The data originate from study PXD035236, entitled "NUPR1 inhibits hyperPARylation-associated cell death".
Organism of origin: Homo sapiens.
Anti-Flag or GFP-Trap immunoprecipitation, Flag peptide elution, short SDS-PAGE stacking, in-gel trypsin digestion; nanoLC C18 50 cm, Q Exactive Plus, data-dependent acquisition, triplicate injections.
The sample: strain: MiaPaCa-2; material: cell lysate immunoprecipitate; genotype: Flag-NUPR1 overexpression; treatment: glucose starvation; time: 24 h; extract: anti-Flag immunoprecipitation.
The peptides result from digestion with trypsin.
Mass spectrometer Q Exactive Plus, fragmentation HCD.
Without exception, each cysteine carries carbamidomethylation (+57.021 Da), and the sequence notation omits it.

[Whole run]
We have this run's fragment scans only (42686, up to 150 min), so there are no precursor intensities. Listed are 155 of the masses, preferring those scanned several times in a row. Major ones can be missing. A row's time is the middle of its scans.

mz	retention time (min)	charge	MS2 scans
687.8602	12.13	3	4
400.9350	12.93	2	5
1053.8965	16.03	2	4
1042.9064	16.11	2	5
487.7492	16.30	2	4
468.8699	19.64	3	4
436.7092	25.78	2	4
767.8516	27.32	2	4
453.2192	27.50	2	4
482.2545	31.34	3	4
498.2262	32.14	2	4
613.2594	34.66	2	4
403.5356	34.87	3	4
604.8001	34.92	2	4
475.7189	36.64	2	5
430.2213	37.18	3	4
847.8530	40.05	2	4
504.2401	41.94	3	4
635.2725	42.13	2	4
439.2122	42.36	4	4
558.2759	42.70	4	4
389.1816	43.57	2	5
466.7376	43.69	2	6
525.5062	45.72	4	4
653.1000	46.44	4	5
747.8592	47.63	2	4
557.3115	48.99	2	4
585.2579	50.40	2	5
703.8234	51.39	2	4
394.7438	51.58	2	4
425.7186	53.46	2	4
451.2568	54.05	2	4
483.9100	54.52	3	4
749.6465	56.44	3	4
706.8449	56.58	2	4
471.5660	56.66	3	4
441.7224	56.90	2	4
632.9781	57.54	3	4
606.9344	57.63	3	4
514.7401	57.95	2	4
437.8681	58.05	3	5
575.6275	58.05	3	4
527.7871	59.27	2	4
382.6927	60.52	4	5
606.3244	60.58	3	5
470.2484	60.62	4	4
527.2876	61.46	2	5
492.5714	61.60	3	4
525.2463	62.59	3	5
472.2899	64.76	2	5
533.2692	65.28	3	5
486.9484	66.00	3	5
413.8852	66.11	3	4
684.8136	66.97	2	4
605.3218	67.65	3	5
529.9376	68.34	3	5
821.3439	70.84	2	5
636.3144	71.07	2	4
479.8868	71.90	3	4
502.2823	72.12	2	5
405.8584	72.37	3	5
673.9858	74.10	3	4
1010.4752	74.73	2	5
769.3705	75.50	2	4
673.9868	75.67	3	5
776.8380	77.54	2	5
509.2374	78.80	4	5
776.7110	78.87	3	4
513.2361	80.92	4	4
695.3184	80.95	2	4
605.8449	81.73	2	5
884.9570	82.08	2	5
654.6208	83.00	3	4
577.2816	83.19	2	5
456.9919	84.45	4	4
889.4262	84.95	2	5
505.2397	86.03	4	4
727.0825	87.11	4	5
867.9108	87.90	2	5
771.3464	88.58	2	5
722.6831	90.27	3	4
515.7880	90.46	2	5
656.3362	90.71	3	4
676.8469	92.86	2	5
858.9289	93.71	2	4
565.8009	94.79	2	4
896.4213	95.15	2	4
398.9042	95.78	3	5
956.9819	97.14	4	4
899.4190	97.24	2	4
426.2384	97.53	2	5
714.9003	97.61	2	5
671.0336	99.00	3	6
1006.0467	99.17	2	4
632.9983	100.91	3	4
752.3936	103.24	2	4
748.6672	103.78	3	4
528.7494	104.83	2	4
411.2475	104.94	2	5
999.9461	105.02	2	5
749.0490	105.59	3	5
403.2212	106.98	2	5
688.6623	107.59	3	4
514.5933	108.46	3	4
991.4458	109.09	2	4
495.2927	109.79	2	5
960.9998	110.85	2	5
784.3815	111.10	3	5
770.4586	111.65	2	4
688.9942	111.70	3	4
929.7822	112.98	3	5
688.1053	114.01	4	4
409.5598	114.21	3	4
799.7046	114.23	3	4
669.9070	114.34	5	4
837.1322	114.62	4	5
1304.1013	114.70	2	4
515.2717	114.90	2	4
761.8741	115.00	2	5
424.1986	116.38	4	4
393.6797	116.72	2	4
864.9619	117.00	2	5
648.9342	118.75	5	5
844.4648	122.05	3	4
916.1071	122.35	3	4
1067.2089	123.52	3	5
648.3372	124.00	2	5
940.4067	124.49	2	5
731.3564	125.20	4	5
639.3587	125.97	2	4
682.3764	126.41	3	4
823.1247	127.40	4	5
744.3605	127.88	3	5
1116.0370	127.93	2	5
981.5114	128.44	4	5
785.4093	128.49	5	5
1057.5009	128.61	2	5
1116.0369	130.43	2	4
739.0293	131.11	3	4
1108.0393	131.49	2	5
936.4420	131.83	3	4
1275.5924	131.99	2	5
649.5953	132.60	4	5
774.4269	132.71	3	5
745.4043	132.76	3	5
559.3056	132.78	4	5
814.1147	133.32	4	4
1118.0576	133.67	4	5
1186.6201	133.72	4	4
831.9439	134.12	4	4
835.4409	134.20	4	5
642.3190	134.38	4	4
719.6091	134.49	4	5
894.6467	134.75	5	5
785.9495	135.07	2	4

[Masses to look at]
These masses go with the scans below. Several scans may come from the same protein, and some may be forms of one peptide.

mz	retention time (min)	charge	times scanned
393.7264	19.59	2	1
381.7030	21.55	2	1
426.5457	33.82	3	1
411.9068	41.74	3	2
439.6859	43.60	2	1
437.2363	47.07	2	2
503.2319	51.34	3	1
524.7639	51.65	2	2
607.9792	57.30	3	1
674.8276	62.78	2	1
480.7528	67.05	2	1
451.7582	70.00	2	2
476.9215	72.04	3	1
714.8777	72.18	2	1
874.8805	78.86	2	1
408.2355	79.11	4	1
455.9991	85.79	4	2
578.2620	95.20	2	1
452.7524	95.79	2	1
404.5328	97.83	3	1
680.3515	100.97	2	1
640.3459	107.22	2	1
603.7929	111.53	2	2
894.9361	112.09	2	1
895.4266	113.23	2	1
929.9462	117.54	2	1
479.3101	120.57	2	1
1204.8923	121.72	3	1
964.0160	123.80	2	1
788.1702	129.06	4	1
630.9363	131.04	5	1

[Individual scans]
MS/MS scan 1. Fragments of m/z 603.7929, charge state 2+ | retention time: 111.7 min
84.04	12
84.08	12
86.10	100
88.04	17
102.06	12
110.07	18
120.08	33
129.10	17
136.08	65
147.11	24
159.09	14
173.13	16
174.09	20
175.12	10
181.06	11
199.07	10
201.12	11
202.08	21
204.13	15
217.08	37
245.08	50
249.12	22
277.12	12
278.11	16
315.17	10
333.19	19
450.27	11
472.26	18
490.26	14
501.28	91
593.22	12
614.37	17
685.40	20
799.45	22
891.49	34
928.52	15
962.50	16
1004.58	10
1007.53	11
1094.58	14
Annotated peaks:
- 147.11: y1+
- 333.19: y2+
- 501.28: y4+
- 614.37: y5+
- 685.40: y6+
- 799.45: y7+
- 962.50: y8+
- 245.08: b2+
- 593.22: b5+
- 129.10: y1-H2O+
- 88.04: a1+
- 217.08: a2+
- 278.11: internal YN
- 84.04: immonium E-H2O
- 84.08: immonium K-NH3
- 86.10: immonium L/I
- 102.06: immonium E
- 136.08: immonium Y
- 159.09: immonium W
Assignment: DEYNALPAWK
Estimated probability: 0.99
From: Supervillin (SVIL, O95425)

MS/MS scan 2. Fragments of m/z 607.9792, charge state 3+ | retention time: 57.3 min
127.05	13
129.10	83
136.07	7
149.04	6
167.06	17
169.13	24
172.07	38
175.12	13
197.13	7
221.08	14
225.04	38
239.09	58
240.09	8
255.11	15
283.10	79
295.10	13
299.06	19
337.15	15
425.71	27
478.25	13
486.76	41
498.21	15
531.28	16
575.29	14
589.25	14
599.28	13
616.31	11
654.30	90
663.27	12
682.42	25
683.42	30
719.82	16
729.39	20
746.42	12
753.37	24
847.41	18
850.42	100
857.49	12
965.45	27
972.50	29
Annotated peaks:
- 175.12: y1+
- 498.21: y3+
- 654.30: y5+
- 753.37: y6+
- 850.42: y7+
- 425.71: y7++
- 965.45: y8+
- 847.41: y15++
- 616.31: b6+
- 729.39: b7+
- 857.49: b8+
- 972.50: b9+
- 486.76: b9++
- 599.28: b6-NH3+
- 478.25: b9-NH3++
- 169.13: internal PV-CO
- 197.13: internal PV
- 136.07: immonium Y
Assignment: KGSQTNLKDPVGVYCR
Estimated probability: 0.99
From: Kinesin-like protein KIF23 (KIF23, Q02241)

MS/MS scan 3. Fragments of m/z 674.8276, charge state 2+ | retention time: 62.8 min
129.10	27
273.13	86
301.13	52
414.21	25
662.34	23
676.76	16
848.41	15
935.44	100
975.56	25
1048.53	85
Annotated peaks:
- 662.34: y5+
- 848.41: y7+
- 935.44: y8+
- 1048.53: y9+
- 301.13: b2+
- 414.21: b3+
- 273.13: a2+
Assignment: NWLSADTKEER
Estimated probability: 0.90
From: Anillin (ANLN, Q9NQW6)

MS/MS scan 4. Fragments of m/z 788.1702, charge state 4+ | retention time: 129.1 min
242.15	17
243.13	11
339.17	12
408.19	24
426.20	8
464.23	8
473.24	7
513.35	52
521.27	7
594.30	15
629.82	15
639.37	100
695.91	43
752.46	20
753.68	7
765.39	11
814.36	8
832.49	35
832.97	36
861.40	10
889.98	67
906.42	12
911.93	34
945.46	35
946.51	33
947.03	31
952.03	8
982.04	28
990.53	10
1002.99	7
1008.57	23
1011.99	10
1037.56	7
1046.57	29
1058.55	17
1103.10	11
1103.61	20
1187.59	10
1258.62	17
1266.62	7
Annotated peaks:
- 513.35: y4+
- 639.37: y11++
- 695.91: y12++
- 752.46: y13++
- 889.98: y15++
- 982.04: y17++
- 1046.57: y18++
- 1103.10: y19++
- 945.46: b10+
- 473.24: b10++
- 1058.55: b11+
- 1187.59: b12+
- 594.30: b12++
- 1258.62: b13+
- 629.82: b13++
- 1037.56: y18-H2O++
- 814.36: b9-H2O+
- 464.23: b10-H2O++
- 243.13: internal LE
- 1103.61: y19++ M+1
Assignment: KDGNASGTTLLEALDCILPPTRPTDKPLR
Estimated probability: 0.90
From: Elongation factor 1-alpha 1 (EEF1A1, P68104) (or a close relative)

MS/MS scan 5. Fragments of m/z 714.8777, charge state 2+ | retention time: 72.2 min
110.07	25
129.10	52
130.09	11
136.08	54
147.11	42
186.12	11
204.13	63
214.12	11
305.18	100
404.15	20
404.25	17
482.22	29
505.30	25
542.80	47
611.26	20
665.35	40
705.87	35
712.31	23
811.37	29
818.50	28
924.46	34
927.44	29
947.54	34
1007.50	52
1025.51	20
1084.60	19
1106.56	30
Annotated peaks:
- 147.11: y1+
- 204.13: y2+
- 305.18: y3+
- 404.25: y4+
- 505.30: y5+
- 818.50: y8+
- 947.54: y9+
- 1084.60: y10+
- 542.80: y10++
- 665.35: y13++
- 214.12: b3+
- 482.22: b5+
- 611.26: b6+
- 712.31: b7+
- 811.37: b8+
- 924.46: b9+
- 1025.51: b10+
- 130.09: y1-NH3+
- 1007.50: b10-H2O+
- 1106.56: b11-H2O+
- 129.10: a2+
- 186.12: a3+
- 705.87: p-H2O++
- 110.07: immonium H
Assignment: VGGMHETVLTVTGK
Estimated probability: 0.99
From: Supervillin (SVIL, O95425)

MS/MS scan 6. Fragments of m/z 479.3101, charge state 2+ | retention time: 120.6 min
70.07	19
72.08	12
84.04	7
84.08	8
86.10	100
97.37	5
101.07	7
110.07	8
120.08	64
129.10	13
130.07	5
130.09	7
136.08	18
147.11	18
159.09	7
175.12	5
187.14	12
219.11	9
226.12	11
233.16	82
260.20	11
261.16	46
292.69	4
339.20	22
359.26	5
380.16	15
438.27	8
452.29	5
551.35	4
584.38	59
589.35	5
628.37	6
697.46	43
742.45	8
Annotated peaks:
- 147.11: y1+
- 359.26: y3+
- 584.38: y5+
- 292.69: y5++
- 697.46: y6+
- 261.16: b2+
- 129.10: y1-H2O+
- 130.09: y1-NH3+
- 233.16: a2+
- 226.12: internal PQ
- 339.20: internal IPQ
- 438.27: internal PQIV
- 452.29: internal IIPQ
- 70.07: immonium P
- 72.08: immonium V
- 84.04: immonium Q-NH3
- 84.08: immonium K-NH3
- 86.10: immonium L/I
- 101.07: immonium Q
- 120.08: immonium F
Assignment: FIIPQIVK
Estimated probability: 0.60
Other contenders: other (confidence 0.40)
From: L-lactate dehydrogenase B chain (LDHB, P07195), if the peptide is right

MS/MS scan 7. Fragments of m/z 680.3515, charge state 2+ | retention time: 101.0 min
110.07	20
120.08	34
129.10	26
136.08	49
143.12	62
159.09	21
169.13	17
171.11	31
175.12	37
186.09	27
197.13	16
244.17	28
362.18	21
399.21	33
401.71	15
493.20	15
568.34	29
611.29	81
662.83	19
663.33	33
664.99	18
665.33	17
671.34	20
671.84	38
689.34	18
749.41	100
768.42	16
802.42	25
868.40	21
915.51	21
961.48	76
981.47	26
Annotated peaks:
- 175.12: y1+
- 749.41: y6+
- 961.48: y8+
- 186.09: b2+
- 399.21: b4+
- 611.29: b6+
- 868.40: b8+
- 362.18: y3-NH3+
- 671.34: p-H2O++
- 671.84: p-NH3++
- 120.08: immonium F
- 159.09: immonium W
Assignment: GQGRPDWAIFGR
Estimated probability: 0.99
From: Supervillin (SVIL, O95425)

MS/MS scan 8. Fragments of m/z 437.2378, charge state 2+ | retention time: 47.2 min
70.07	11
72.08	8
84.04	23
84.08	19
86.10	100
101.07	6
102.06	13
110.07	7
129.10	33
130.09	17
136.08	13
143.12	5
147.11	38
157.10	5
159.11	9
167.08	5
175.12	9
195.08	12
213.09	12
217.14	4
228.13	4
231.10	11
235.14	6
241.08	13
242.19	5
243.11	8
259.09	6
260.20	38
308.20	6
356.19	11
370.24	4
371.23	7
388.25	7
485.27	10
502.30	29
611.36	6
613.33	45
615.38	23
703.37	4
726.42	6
Annotated peaks:
- 147.11: y1+
- 260.20: y2+
- 388.25: y3+
- 502.30: y4+
- 615.38: y5+
- 308.20: y5++
- 259.09: b2+
- 129.10: y1-H2O+
- 130.09: y1-NH3+
- 242.19: y2-H2O+
- 370.24: y3-H2O+
- 371.23: y3-NH3+
- 485.27: y4-NH3+
- 726.42: y6-H2O+
- 241.08: b2-H2O+
- 102.06: a1+
- 231.10: a2+
- 228.13: internal LN
- 243.11: internal NQ
- 356.19: internal LNQ
- 84.04: immonium E-H2O
- 84.08: immonium K-NH3
- 86.10: immonium L/I
- 101.07: immonium Q
Assignment: EELNQLK
Estimated probability: 0.98
From: Cytospin-A (SPECC1L, Q69YQ0) (or a close relative)

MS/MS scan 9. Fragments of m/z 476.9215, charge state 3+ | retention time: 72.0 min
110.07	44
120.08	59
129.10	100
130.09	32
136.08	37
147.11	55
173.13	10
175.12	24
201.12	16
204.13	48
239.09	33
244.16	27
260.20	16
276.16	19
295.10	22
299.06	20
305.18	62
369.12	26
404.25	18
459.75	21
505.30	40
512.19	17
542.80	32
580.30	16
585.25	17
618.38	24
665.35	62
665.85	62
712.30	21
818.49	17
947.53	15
The same neutral mass as scan 5, at another charge and at about the same time. The peaks in common include that scan's y2+, y3+, y4+, y5+, y8+, y9+, y10++ and y13++.
Annotated peaks:
- 147.11: y1+
- 204.13: y2+
- 305.18: y3+
- 404.25: y4+
- 505.30: y5+
- 618.38: y6+
- 818.49: y8+
- 947.53: y9+
- 542.80: y10++
- 665.35: y13++
- 712.30: b7+
- 130.09: y1-NH3+
- 129.10: a2+
- 173.13: internal TV-CO
- 201.12: internal TV
- 110.07: immonium H
- 665.85: y13++ M+1
Assignment: VGGMHETVLTVTGK
Estimated probability: 0.99
From: Supervillin (SVIL, O95425)

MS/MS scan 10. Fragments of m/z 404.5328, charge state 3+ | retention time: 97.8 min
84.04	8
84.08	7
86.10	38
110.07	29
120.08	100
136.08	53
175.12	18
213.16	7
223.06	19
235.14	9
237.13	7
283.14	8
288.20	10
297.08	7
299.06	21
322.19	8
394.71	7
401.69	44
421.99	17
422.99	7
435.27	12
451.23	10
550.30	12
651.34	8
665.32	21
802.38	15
Annotated peaks:
- 175.12: y1+
- 322.19: y2+
- 435.27: y3+
- 550.30: y4+
- 665.32: y5+
- 802.38: y6+
- 401.69: y6++
- 451.23: y7++
- 283.14: a2+
- 237.13: internal VH
- 86.10: immonium L/I
- 110.07: immonium H
- 120.08: immonium F
- 136.08: immonium Y
Assignment: FYVHN(deam)DIFR
Estimated probability: 0.99
From: Ras GTPase-activating protein-binding protein 1 (G3BP1, Q13283)

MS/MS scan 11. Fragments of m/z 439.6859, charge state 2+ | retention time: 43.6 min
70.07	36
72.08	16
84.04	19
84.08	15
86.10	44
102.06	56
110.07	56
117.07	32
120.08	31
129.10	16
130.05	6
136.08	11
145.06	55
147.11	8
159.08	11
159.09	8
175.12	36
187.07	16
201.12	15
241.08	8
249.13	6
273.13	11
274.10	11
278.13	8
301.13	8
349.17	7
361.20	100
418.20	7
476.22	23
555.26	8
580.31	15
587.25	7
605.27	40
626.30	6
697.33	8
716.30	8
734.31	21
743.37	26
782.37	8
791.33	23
Annotated peaks:
- 175.12: y1+
- 361.20: y2+
- 476.22: y3+
- 605.27: y4+
- 734.31: y5+
- 791.33: y6+
- 145.06: b2+
- 274.10: b3+
- 587.25: y4-H2O+
- 716.30: y5-H2O+
- 117.07: a2+
- 159.08: internal GE-CO
- 187.07: internal GE
- 84.04: immonium E-H2O
- 102.06: immonium E
- 159.09: immonium W
Assignment: SGEEDWR
Estimated probability: 0.99
From: Supervillin (SVIL, O95425)
Further peaks fit a co-eluting peptide: KHEAFESDLAAHQDR, 4+, precursor 439.21. Ions: y3+ 418.20, y4+ 555.26, y5+ 626.30, y6+ 697.33

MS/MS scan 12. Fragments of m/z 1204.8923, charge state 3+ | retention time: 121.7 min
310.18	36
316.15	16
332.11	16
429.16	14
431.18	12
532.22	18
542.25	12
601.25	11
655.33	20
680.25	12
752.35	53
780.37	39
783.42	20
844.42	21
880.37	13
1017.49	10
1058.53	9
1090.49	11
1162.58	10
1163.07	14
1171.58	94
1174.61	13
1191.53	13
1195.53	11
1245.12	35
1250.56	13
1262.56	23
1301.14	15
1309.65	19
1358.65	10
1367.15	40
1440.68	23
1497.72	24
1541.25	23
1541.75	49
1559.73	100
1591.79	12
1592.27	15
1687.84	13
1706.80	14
Annotated peaks:
- 310.18: y2+
- 752.35: y6+
- 1090.49: y9+
- 1191.53: y10+
- 1262.56: y11+
- 1559.73: y14+
- 780.37: y14++
- 1687.84: y15+
- 844.42: y15++
- 1058.53: y19++
- 1171.58: y21++
- 1245.12: y22++
- 1309.65: y23++
- 1367.15: y24++
- 1440.68: y25++
- 1497.72: y26++
- 1706.80: y30++
- 316.15: b3+
- 431.18: b4+
- 532.22: b5+
- 880.37: b8+
- 1541.75: y14-H2O+
- 1162.58: y21-H2O++
- 1163.07: y21-NH3++
- 1301.14: y23-NH3++
- 1358.65: y24-NH3++
- 601.25: b6-H2O+
- 332.11: internal DDT
- 429.16: internal PESD
- 542.25: internal PESDI
- 655.33: internal PESDIL
Assignment: SIDDTSNFDEFPESDILKPTVATSNHPETDYK
Estimated probability: 0.99
From: Serine/threonine-protein kinase 38 (STK38, Q15208)

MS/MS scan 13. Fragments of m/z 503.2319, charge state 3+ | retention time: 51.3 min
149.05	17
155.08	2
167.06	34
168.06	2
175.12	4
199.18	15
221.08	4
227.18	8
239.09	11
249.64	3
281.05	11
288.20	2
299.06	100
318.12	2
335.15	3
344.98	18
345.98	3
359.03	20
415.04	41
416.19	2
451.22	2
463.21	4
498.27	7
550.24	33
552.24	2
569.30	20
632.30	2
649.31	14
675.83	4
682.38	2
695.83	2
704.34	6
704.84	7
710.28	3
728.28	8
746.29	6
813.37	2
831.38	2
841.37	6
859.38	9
Annotated peaks:
- 175.12: y1+
- 335.15: y2+
- 463.21: y3+
- 550.24: y4+
- 649.31: y5+
- 632.30: y10++
- 746.29: b6+
- 859.38: b7+
- 318.12: y2-NH3+
- 728.28: b6-H2O+
- 841.37: b7-H2O+
Assignment: EDDRETLVSQCR
Estimated probability: 0.99
From: Anillin (ANLN, Q9NQW6)

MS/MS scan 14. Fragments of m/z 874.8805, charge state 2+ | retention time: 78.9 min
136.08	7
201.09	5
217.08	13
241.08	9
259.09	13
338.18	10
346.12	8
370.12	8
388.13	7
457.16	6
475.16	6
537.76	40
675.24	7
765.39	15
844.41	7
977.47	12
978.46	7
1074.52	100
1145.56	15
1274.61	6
Annotated peaks:
- 338.18: y2+
- 765.39: y7+
- 977.47: y9+
- 1074.52: y10+
- 537.76: y10++
- 1145.56: y11+
- 1274.61: y12+
- 217.08: b2+
- 346.12: b3+
- 475.16: b4+
- 675.24: b6+
- 457.16: b4-H2O+
- 201.09: internal EA
- 241.08: internal EE-H2O
- 259.09: internal EE
- 370.12: internal EEE-H2O
- 388.13: internal EEE
- 136.08: immonium Y
Assignment: SEEEEAPPDGAVAEYR
Estimated probability: 0.99
From: Spliceosome-associated protein CWC27 homolog (CWC27, Q6UX04)

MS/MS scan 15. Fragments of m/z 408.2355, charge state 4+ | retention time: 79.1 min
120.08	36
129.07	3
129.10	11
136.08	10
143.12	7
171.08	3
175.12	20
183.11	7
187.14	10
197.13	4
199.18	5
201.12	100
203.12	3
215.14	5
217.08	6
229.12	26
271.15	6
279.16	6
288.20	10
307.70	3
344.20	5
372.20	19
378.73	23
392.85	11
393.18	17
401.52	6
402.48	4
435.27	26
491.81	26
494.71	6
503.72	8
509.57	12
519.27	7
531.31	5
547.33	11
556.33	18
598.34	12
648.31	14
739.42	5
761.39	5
Annotated peaks:
- 175.12: y1+
- 556.33: y4+
- 378.73: y6++
- 435.27: y7++
- 491.81: y8++
- 271.15: b2+
- 372.20: b3+
- 519.27: b4+
- 648.31: b5+
- 761.39: b6+
- 739.42: y6-NH3+
- 547.33: y9-H2O++
- 344.20: a3+
- 183.11: internal TV-H2O
- 187.14: internal IT-CO
- 197.13: internal IT-H2O
- 201.12: internal TV
- 215.14: internal IT
- 120.08: immonium F
Assignment: RNTFELITVRPQR
Estimated probability: 0.99
From: Anillin (ANLN, Q9NQW6)

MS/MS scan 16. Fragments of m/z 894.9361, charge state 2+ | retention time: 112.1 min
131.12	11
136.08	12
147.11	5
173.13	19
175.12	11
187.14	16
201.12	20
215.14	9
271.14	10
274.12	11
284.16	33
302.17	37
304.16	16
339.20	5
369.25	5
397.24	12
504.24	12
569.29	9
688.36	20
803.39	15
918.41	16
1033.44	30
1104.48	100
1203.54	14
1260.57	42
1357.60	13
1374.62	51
Annotated peaks:
- 175.12: y1+
- 304.16: y2+
- 504.24: y4+
- 688.36: y6+
- 803.39: y7+
- 918.41: y8+
- 1033.44: y9+
- 1104.48: y10+
- 1203.54: y11+
- 1260.57: y12+
- 1374.62: y13+
- 201.12: b2+
- 302.17: b3+
- 1357.60: y13-NH3+
- 284.16: b3-H2O+
- 397.24: b4-H2O+
- 569.29: b6-NH3+
- 173.13: a2+
- 187.14: internal LT-CO
- 215.14: internal LT
- 271.14: internal NGV
Assignment: SLTINGVADDDALAEER
Estimated probability: 0.99
From: DnaJ homolog subfamily B member 6 (DNAJB6, O75190)

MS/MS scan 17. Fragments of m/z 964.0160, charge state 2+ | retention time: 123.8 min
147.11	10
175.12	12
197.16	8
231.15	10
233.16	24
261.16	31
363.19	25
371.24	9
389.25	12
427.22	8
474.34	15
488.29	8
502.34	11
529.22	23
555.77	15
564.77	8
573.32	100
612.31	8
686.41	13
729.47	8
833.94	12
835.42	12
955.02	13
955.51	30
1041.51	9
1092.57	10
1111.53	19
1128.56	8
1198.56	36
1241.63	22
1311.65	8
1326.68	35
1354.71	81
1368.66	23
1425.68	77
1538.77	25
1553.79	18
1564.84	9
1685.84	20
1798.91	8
Annotated peaks: no assignments
Assignment: unassigned

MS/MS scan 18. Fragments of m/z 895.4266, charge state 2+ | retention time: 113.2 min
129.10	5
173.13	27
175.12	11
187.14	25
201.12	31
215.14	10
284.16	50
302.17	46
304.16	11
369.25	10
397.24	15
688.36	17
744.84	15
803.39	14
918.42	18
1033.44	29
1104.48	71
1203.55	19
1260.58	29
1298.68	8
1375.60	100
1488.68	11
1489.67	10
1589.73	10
Relative to scan 16, this peptide measures about 0.98 Da heavier. Recurring here: that scan's y2+, y6+, y7+, y8+, y9+, y10+, y11+ and y12+. Shifted by that mass: that scan's y13+ to 1375.60.
Annotated peaks:
- 175.12: y1+
- 304.16: y2+
- 688.36: y6+
- 803.39: y7+
- 918.42: y8+
- 1033.44: y9+
- 1104.48: y10+
- 1203.55: y11+
- 1260.58: y12+
- 1375.60: y13+
- 1488.68: y14+
- 744.84: y14++
- 1589.73: y15+
- 201.12: b2+
- 302.17: b3+
- 284.16: b3-H2O+
- 397.24: b4-H2O+
- 173.13: a2+
- 187.14: internal LT-CO
- 215.14: internal LT
Assignment: SLTIN(deam)GVADDDALAEER
Estimated probability: 0.99
From: DnaJ homolog subfamily B member 6 (DNAJB6, O75190)

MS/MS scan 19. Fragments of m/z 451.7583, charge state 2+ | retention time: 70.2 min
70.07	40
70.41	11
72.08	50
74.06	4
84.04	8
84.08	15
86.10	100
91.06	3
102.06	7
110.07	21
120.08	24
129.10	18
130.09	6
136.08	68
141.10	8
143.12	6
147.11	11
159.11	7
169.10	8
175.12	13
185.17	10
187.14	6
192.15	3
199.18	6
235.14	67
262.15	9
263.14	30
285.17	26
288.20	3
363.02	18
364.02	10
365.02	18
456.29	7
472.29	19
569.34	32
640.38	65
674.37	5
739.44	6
Annotated peaks:
- 175.12: y1+
- 288.20: y2+
- 472.29: y4+
- 569.34: y5+
- 285.17: y5++
- 640.38: y6+
- 739.44: y7+
- 263.14: b2+
- 235.14: a2+
- 141.10: internal AP-CO
- 169.10: internal AP
- 70.07: immonium P
- 72.08: immonium V
- 86.10: immonium L/I
- 136.08: immonium Y
Assignment: YVAPPSLR
Estimated probability: 0.99
From: Multifunctional protein CAD (CAD, P27708)

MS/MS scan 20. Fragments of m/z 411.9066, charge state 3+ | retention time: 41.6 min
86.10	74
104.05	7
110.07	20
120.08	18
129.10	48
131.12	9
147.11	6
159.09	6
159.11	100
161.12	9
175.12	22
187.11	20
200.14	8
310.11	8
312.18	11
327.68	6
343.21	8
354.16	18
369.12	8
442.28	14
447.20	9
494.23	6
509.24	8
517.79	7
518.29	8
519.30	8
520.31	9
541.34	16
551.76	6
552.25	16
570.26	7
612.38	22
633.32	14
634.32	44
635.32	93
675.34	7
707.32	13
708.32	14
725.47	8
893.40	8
Annotated peaks:
- 175.12: y1+
- 343.21: y3+
- 442.28: y4+
- 541.34: y5+
- 612.38: y6+
- 725.47: y7+
- 517.79: y10++
- 200.14: b2+
- 509.24: b5+
- 310.11: internal N(deam)GH
- 86.10: immonium L/I
- 110.07: immonium H
- 518.29: y10++ M+1
Assignment: AKN(deam)GHLAVVAPR
Estimated probability: 0.95
From: Unconventional myosin-Ic (MYO1C, O00159)

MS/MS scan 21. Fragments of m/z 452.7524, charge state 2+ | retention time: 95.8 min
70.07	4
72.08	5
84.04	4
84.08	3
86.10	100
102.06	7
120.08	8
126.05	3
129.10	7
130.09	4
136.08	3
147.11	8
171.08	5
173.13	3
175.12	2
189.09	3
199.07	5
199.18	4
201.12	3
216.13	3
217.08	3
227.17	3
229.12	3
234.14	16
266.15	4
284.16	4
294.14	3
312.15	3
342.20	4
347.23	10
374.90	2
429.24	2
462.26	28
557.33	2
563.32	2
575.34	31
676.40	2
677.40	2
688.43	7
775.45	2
Annotated peaks:
- 147.11: y1+
- 234.14: y2+
- 347.23: y3+
- 462.26: y4+
- 575.34: y5+
- 688.43: y6+
- 775.45: y7+
- 217.08: b2+
- 129.10: y1-H2O+
- 130.09: y1-NH3+
- 216.13: y2-H2O+
- 557.33: y5-H2O+
- 199.07: b2-H2O+
- 312.15: b3-H2O+
- 102.06: a1+
- 189.09: a2+
- 173.13: internal SI-CO
- 199.18: internal IL-CO
- 201.12: internal SI
- 227.17: internal IL
- 229.12: internal LD
- 342.20: internal ILD
- 429.24: internal SILD
- 84.04: immonium E-H2O
- 84.08: immonium K-NH3
- 86.10: immonium L/I
Assignment: ESILDLSK
Estimated probability: 0.99
From: U6 snRNA-associated Sm-like protein LSm7 (LSM7, Q9UK45)

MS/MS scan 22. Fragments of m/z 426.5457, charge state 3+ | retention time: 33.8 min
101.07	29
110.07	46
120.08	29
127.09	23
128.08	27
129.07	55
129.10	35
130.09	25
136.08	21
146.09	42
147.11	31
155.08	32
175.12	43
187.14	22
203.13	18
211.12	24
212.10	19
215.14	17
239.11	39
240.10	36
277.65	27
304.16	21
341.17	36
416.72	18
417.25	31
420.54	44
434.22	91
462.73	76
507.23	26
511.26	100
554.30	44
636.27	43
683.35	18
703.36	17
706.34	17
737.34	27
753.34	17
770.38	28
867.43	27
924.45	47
Annotated peaks:
- 175.12: y1+
- 304.16: y2+
- 417.25: y3+
- 554.30: y4+
- 277.65: y4++
- 683.35: y5+
- 770.38: y6+
- 867.43: y7+
- 434.22: y7++
- 924.45: y8+
- 462.73: y8++
- 511.26: y9++
- 341.17: y9+++
- 239.11: b2-H2O+
- 240.10: b2-NH3+
- 101.07: a1+
- 420.54: p-H2O+++
- 127.09: internal PG-CO
- 155.08: internal PG
- 110.07: immonium H
Assignment: QQPGPSEHIER
Estimated probability: 0.99
From: Vasodilator-stimulated phosphoprotein (VASP, P50552)

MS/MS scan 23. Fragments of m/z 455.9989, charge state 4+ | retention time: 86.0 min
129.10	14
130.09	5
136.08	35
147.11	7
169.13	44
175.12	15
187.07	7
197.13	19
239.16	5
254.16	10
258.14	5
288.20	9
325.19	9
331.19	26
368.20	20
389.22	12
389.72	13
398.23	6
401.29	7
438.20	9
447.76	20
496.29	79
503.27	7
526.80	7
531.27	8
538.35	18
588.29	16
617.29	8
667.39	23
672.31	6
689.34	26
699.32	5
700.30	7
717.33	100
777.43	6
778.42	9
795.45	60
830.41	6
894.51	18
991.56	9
Annotated peaks:
- 175.12: y1+
- 288.20: y2+
- 401.29: y3+
- 538.35: y4+
- 667.39: y5+
- 795.45: y6+
- 398.23: y6++
- 894.51: y7+
- 447.76: y7++
- 991.56: y8+
- 496.29: y8++
- 331.19: y8+++
- 254.16: b2+
- 368.20: b3+
- 531.27: b4+
- 588.29: b5+
- 717.33: b6+
- 830.41: b7+
- 778.42: y6-NH3+
- 389.22: y6-H2O++
- 389.72: y6-NH3++
- 699.32: b6-H2O+
- 700.30: b6-NH3+
- 503.27: a4+
- 689.34: a6+
- 169.13: internal PV-CO
- 187.07: internal GE
- 197.13: internal PV
- 325.19: internal PVQ
- 136.08: immonium Y
Assignment: RPNYGEIPVQEHLLR
Estimated probability: 0.99
From: Cytospin-A (SPECC1L, Q69YQ0)

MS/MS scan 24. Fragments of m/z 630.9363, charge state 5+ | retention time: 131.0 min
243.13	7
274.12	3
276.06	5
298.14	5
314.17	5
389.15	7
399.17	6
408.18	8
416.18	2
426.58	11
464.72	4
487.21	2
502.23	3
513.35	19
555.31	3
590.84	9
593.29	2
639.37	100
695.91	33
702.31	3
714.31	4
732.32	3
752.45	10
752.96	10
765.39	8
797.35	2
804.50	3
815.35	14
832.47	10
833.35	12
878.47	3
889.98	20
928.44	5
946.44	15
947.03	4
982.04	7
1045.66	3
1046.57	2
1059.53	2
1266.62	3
Against scan 4, the neutral mass is about 0.99 Da heavier. Recurring here: scan 4's y4+, y11++, y12++, y13++, y15++ and y17++. Shifted by that mass: scan 4's b10+ to 946.44, b11+ to 1059.53.
Annotated peaks:
- 513.35: y4+
- 590.84: y10++
- 639.37: y11++
- 426.58: y11+++
- 695.91: y12++
- 752.45: y13++
- 832.47: y14++
- 555.31: y14+++
- 889.98: y15++
- 982.04: y17++
- 416.18: b4+
- 487.21: b5+
- 732.32: b8+
- 946.44: b10+
- 1059.53: b11+
- 815.35: b9-H2O+
- 408.18: b9-H2O++
- 928.44: b10-H2O+
- 464.72: b10-H2O++
- 243.13: internal LE
- 274.12: internal CI
- 276.06: internal DC
- 314.17: internal LEA
- 389.15: internal LDC
- 502.23: internal LDCI
- 752.96: y13++ M+1
Assignment: KDGN(deam)ASGTTLLEALDCILPPTRPTDKPLR
Estimated probability: 0.95
From: Elongation factor 1-alpha 1 (EEF1A1, P68104) (or a close relative)

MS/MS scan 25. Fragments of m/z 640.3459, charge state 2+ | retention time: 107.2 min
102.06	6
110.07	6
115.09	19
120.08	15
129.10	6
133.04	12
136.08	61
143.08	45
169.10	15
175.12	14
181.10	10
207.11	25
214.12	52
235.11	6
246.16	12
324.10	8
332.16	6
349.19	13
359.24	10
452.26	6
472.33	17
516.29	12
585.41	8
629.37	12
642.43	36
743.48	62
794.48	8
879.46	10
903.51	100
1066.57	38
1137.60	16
Annotated peaks:
- 175.12: y1+
- 246.16: y2+
- 359.24: y3+
- 472.33: y4+
- 585.41: y5+
- 642.43: y6+
- 743.48: y7+
- 903.51: y8+
- 452.26: y8++
- 1066.57: y9+
- 1137.60: y10+
- 143.08: b2+
- 214.12: b3+
- 115.09: a2+
- 207.11: internal AY-CO
- 235.11: internal AY
- 324.10: internal YC
- 133.04: immonium C(cam)
- 136.08: immonium Y
Assignment: AAAYCTGLLLAR
Estimated probability: 0.99
From: Large ribosomal subunit protein uL18 (RPL5, P46777)

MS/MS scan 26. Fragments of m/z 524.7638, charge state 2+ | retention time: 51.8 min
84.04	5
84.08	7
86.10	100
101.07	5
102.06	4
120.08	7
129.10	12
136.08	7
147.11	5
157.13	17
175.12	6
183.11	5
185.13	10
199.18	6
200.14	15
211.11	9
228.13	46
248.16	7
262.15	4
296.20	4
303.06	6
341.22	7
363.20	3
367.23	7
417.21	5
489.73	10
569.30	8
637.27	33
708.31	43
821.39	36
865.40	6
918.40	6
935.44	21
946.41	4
Annotated peaks:
- 175.12: y1+
- 262.15: y2+
- 363.20: y3+
- 637.27: y5+
- 708.31: y6+
- 821.39: y7+
- 935.44: y8+
- 228.13: b2+
- 341.22: b3+
- 918.40: y8-NH3+
- 211.11: b2-NH3+
- 200.14: a2+
- 157.13: internal LA-CO
- 185.13: internal LA
- 86.10: immonium L/I
Assignment: INLANCTSR
Estimated probability: 0.99
From: Anillin (ANLN, Q9NQW6)

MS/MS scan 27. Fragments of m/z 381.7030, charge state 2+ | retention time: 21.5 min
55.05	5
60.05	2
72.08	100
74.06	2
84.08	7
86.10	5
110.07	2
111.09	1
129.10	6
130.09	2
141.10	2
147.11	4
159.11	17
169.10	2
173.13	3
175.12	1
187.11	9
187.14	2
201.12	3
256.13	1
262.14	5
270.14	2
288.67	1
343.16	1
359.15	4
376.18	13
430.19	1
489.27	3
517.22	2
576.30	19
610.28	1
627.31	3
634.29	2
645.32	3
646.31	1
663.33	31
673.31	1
Annotated peaks:
- 147.11: y1+
- 262.14: y2+
- 376.18: y3+
- 489.27: y4+
- 576.30: y5+
- 663.33: y6+
- 187.11: b2+
- 129.10: y1-H2O+
- 130.09: y1-NH3+
- 359.15: y3-NH3+
- 645.32: y6-H2O+
- 169.10: b2-H2O+
- 256.13: b3-H2O+
- 159.11: a2+
- 173.13: internal SI-CO
- 201.12: internal SI
- 343.16: internal IND
- 430.19: internal SIND
- 60.05: immonium S
- 72.08: immonium V
- 84.08: immonium K-NH3
- 86.10: immonium L/I
Assignment: VSSINDK
Estimated probability: 0.99
From: Unconventional myosin-Ic (MYO1C, O00159)

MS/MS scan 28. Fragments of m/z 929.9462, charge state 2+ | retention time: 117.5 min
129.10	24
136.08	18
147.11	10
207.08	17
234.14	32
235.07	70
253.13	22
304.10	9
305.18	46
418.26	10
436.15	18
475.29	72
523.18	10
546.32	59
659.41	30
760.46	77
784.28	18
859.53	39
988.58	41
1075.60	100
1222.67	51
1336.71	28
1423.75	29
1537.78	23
Annotated peaks:
- 147.11: y1+
- 234.14: y2+
- 305.18: y3+
- 418.26: y4+
- 475.29: y5+
- 546.32: y6+
- 659.41: y7+
- 760.46: y8+
- 859.53: y9+
- 988.58: y10+
- 1075.60: y11+
- 1222.67: y12+
- 1336.71: y13+
- 1423.75: y14+
- 1537.78: y15+
- 235.07: b2+
- 436.15: b4+
- 523.18: b5+
- 784.28: b7+
- 129.10: y1-H2O+
- 304.10: b3-H2O+
- 207.08: a2+
Assignment: M(ox)SSNSNFSEVTLAGLASK
Estimated probability: 0.99
From: Supervillin (SVIL, O95425)

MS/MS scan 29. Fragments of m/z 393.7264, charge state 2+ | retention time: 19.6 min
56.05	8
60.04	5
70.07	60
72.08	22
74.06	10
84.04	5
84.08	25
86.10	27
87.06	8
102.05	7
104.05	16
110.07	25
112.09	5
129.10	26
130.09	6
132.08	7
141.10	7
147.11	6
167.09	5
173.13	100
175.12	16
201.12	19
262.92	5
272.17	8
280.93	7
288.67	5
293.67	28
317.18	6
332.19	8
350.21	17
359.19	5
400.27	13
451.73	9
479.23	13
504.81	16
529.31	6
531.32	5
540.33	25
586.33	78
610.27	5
Annotated peaks:
- 175.12: y1+
- 272.17: y2+
- 400.27: y3+
- 529.31: y4+
- 586.33: y5+
- 293.67: y5++
- 350.21: y6++
- 201.12: b2+
- 60.04: a1+
- 173.13: a2+
- 70.07: immonium P
- 84.04: immonium E-H2O
- 84.08: immonium K-NH3
- 86.10: immonium L/I
- 102.05: immonium E
- 112.09: immonium R-NH3
Assignment: SLGEKPR
Estimated probability: 0.99
From: Myb-binding protein 1A (MYBBP1A, Q9BQG0)

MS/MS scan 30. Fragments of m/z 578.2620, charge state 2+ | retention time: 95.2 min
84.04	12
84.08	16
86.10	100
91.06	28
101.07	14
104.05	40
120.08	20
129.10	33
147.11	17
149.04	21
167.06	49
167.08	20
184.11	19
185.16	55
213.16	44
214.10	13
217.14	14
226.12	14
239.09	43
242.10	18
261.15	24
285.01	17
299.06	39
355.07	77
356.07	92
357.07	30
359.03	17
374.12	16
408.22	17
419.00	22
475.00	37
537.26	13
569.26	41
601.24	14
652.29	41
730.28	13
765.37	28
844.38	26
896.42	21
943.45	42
Annotated peaks:
- 147.11: y1+
- 261.15: y2+
- 408.22: y3+
- 537.26: y4+
- 652.29: y5+
- 765.37: y6+
- 896.42: y7+
- 129.10: y1-H2O+
- 242.10: b2-H2O+
- 374.12: b3-NH3+
- 601.24: b5-H2O+
- 730.28: b6-H2O+
- 101.07: a1+
- 569.26: p-H2O++
- 84.04: immonium E-H2O
- 84.08: immonium K-NH3
- 86.10: immonium L/I
- 104.05: immonium M
- 120.08: immonium F
Assignment: QMMIDEFNK
Estimated probability: 0.99
From: Kinesin-like protein KIF23 (KIF23, Q02241)

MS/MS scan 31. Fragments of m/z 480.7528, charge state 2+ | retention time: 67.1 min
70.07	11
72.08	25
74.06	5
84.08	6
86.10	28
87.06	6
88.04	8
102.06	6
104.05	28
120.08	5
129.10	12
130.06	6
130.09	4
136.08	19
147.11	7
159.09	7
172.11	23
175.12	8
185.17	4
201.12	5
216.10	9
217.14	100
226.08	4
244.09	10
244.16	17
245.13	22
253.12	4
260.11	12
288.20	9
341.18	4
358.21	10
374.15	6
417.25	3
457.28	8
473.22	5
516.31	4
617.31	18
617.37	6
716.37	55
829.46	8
Annotated peaks:
- 147.11: y1+
- 244.16: y2+
- 358.21: y3+
- 457.28: y4+
- 617.31: y5+
- 716.37: y6+
- 829.46: y7+
- 245.13: b2+
- 129.10: y1-H2O+
- 130.09: y1-NH3+
- 341.18: y3-NH3+
- 217.14: a2+
- 260.11: internal VC
- 374.15: internal CVN
- 473.22: internal VCVN
- 70.07: immonium P
- 72.08: immonium V
- 84.08: immonium K-NH3
- 86.10: immonium L/I
- 87.06: immonium N
- 104.05: immonium M
Assignment: MIVCVNPK
Estimated probability: 0.99
From: Kinesin-like protein KIF23 (KIF23, Q02241)

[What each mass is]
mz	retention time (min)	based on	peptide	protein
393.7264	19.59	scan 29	SLGEKPR	MYBBP1A
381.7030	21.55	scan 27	VSSINDK	MYO1C
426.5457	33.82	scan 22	QQPGPSEHIER	VASP
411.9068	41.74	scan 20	AKN(deam)GHLAVVAPR	MYO1C
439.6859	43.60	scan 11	SGEEDWR	SVIL
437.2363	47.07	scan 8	EELNQLK	SPECC1L (or a close relative)
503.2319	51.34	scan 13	EDDRETLVSQCR	ANLN
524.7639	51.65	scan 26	INLANCTSR	ANLN
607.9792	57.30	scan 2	KGSQTNLKDPVGVYCR	KIF23
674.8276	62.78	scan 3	NWLSADTKEER	ANLN
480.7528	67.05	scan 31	MIVCVNPK	KIF23
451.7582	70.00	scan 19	YVAPPSLR	CAD
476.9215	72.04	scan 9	VGGMHETVLTVTGK	SVIL
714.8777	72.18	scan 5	VGGMHETVLTVTGK	SVIL
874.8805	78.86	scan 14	SEEEEAPPDGAVAEYR	CWC27
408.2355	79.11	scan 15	RNTFELITVRPQR	ANLN
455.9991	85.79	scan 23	RPNYGEIPVQEHLLR	SPECC1L
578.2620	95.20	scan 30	QMMIDEFNK	KIF23
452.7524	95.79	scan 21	ESILDLSK	LSM7
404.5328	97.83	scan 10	FYVHN(deam)DIFR	G3BP1
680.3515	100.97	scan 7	GQGRPDWAIFGR	SVIL
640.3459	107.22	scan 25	AAAYCTGLLLAR	RPL5
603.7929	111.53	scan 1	DEYNALPAWK	SVIL
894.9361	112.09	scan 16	SLTINGVADDDALAEER	DNAJB6
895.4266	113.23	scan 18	SLTIN(deam)GVADDDALAEER	DNAJB6
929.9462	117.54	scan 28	M(ox)SSNSNFSEVTLAGLASK	SVIL
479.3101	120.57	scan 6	FIIPQIVK (uncertain)	LDHB, if the peptide is right
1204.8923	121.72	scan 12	SIDDTSNFDEFPESDILKPTVATSNHPETDYK	STK38
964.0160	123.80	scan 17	not assigned	-
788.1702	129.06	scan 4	KDGNASGTTLLEALDCILPPTRPTDKPLR	EEF1A1 (or a close relative)
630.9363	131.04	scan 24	KDGN(deam)ASGTTLLEALDCILPPTRPTDKPLR	EEF1A1 (or a close relative)

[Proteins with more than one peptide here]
- Scans 1, 5, 7, 9, 11 and 28: 5 peptides of Supervillin (SVIL, O95425). These scans cover residues 1137-1143, 1281-1294, 1398-1415, 1654-1665 and 2194-2203 of its 2214 residues.
- Scans 2, 30 and 31: 3 peptides of Kinesin-like protein KIF23 (KIF23, Q02241). These scans cover residues 16-31, 409-416 and 509-517 of its 960 residues.
- Scans 3, 13, 15 and 26: 4 peptides of Anillin (ANLN, Q9NQW6). These scans cover residues 1032-1040, 1053-1077 and 1085-1095 of its 1124 residues.
- Scans 8 and 23: 2 peptides of Cytospin-A (SPECC1L, Q69YQ0). These scans cover residues 255-261 and 905-919 of its 1117 residues. 1 of the peptides could also come from a close relative.
- Scans 20 and 27: 2 peptides of Unconventional myosin-Ic (MYO1C, O00159). These scans cover residues 275-281 and 1048-1059 of its 1063 residues.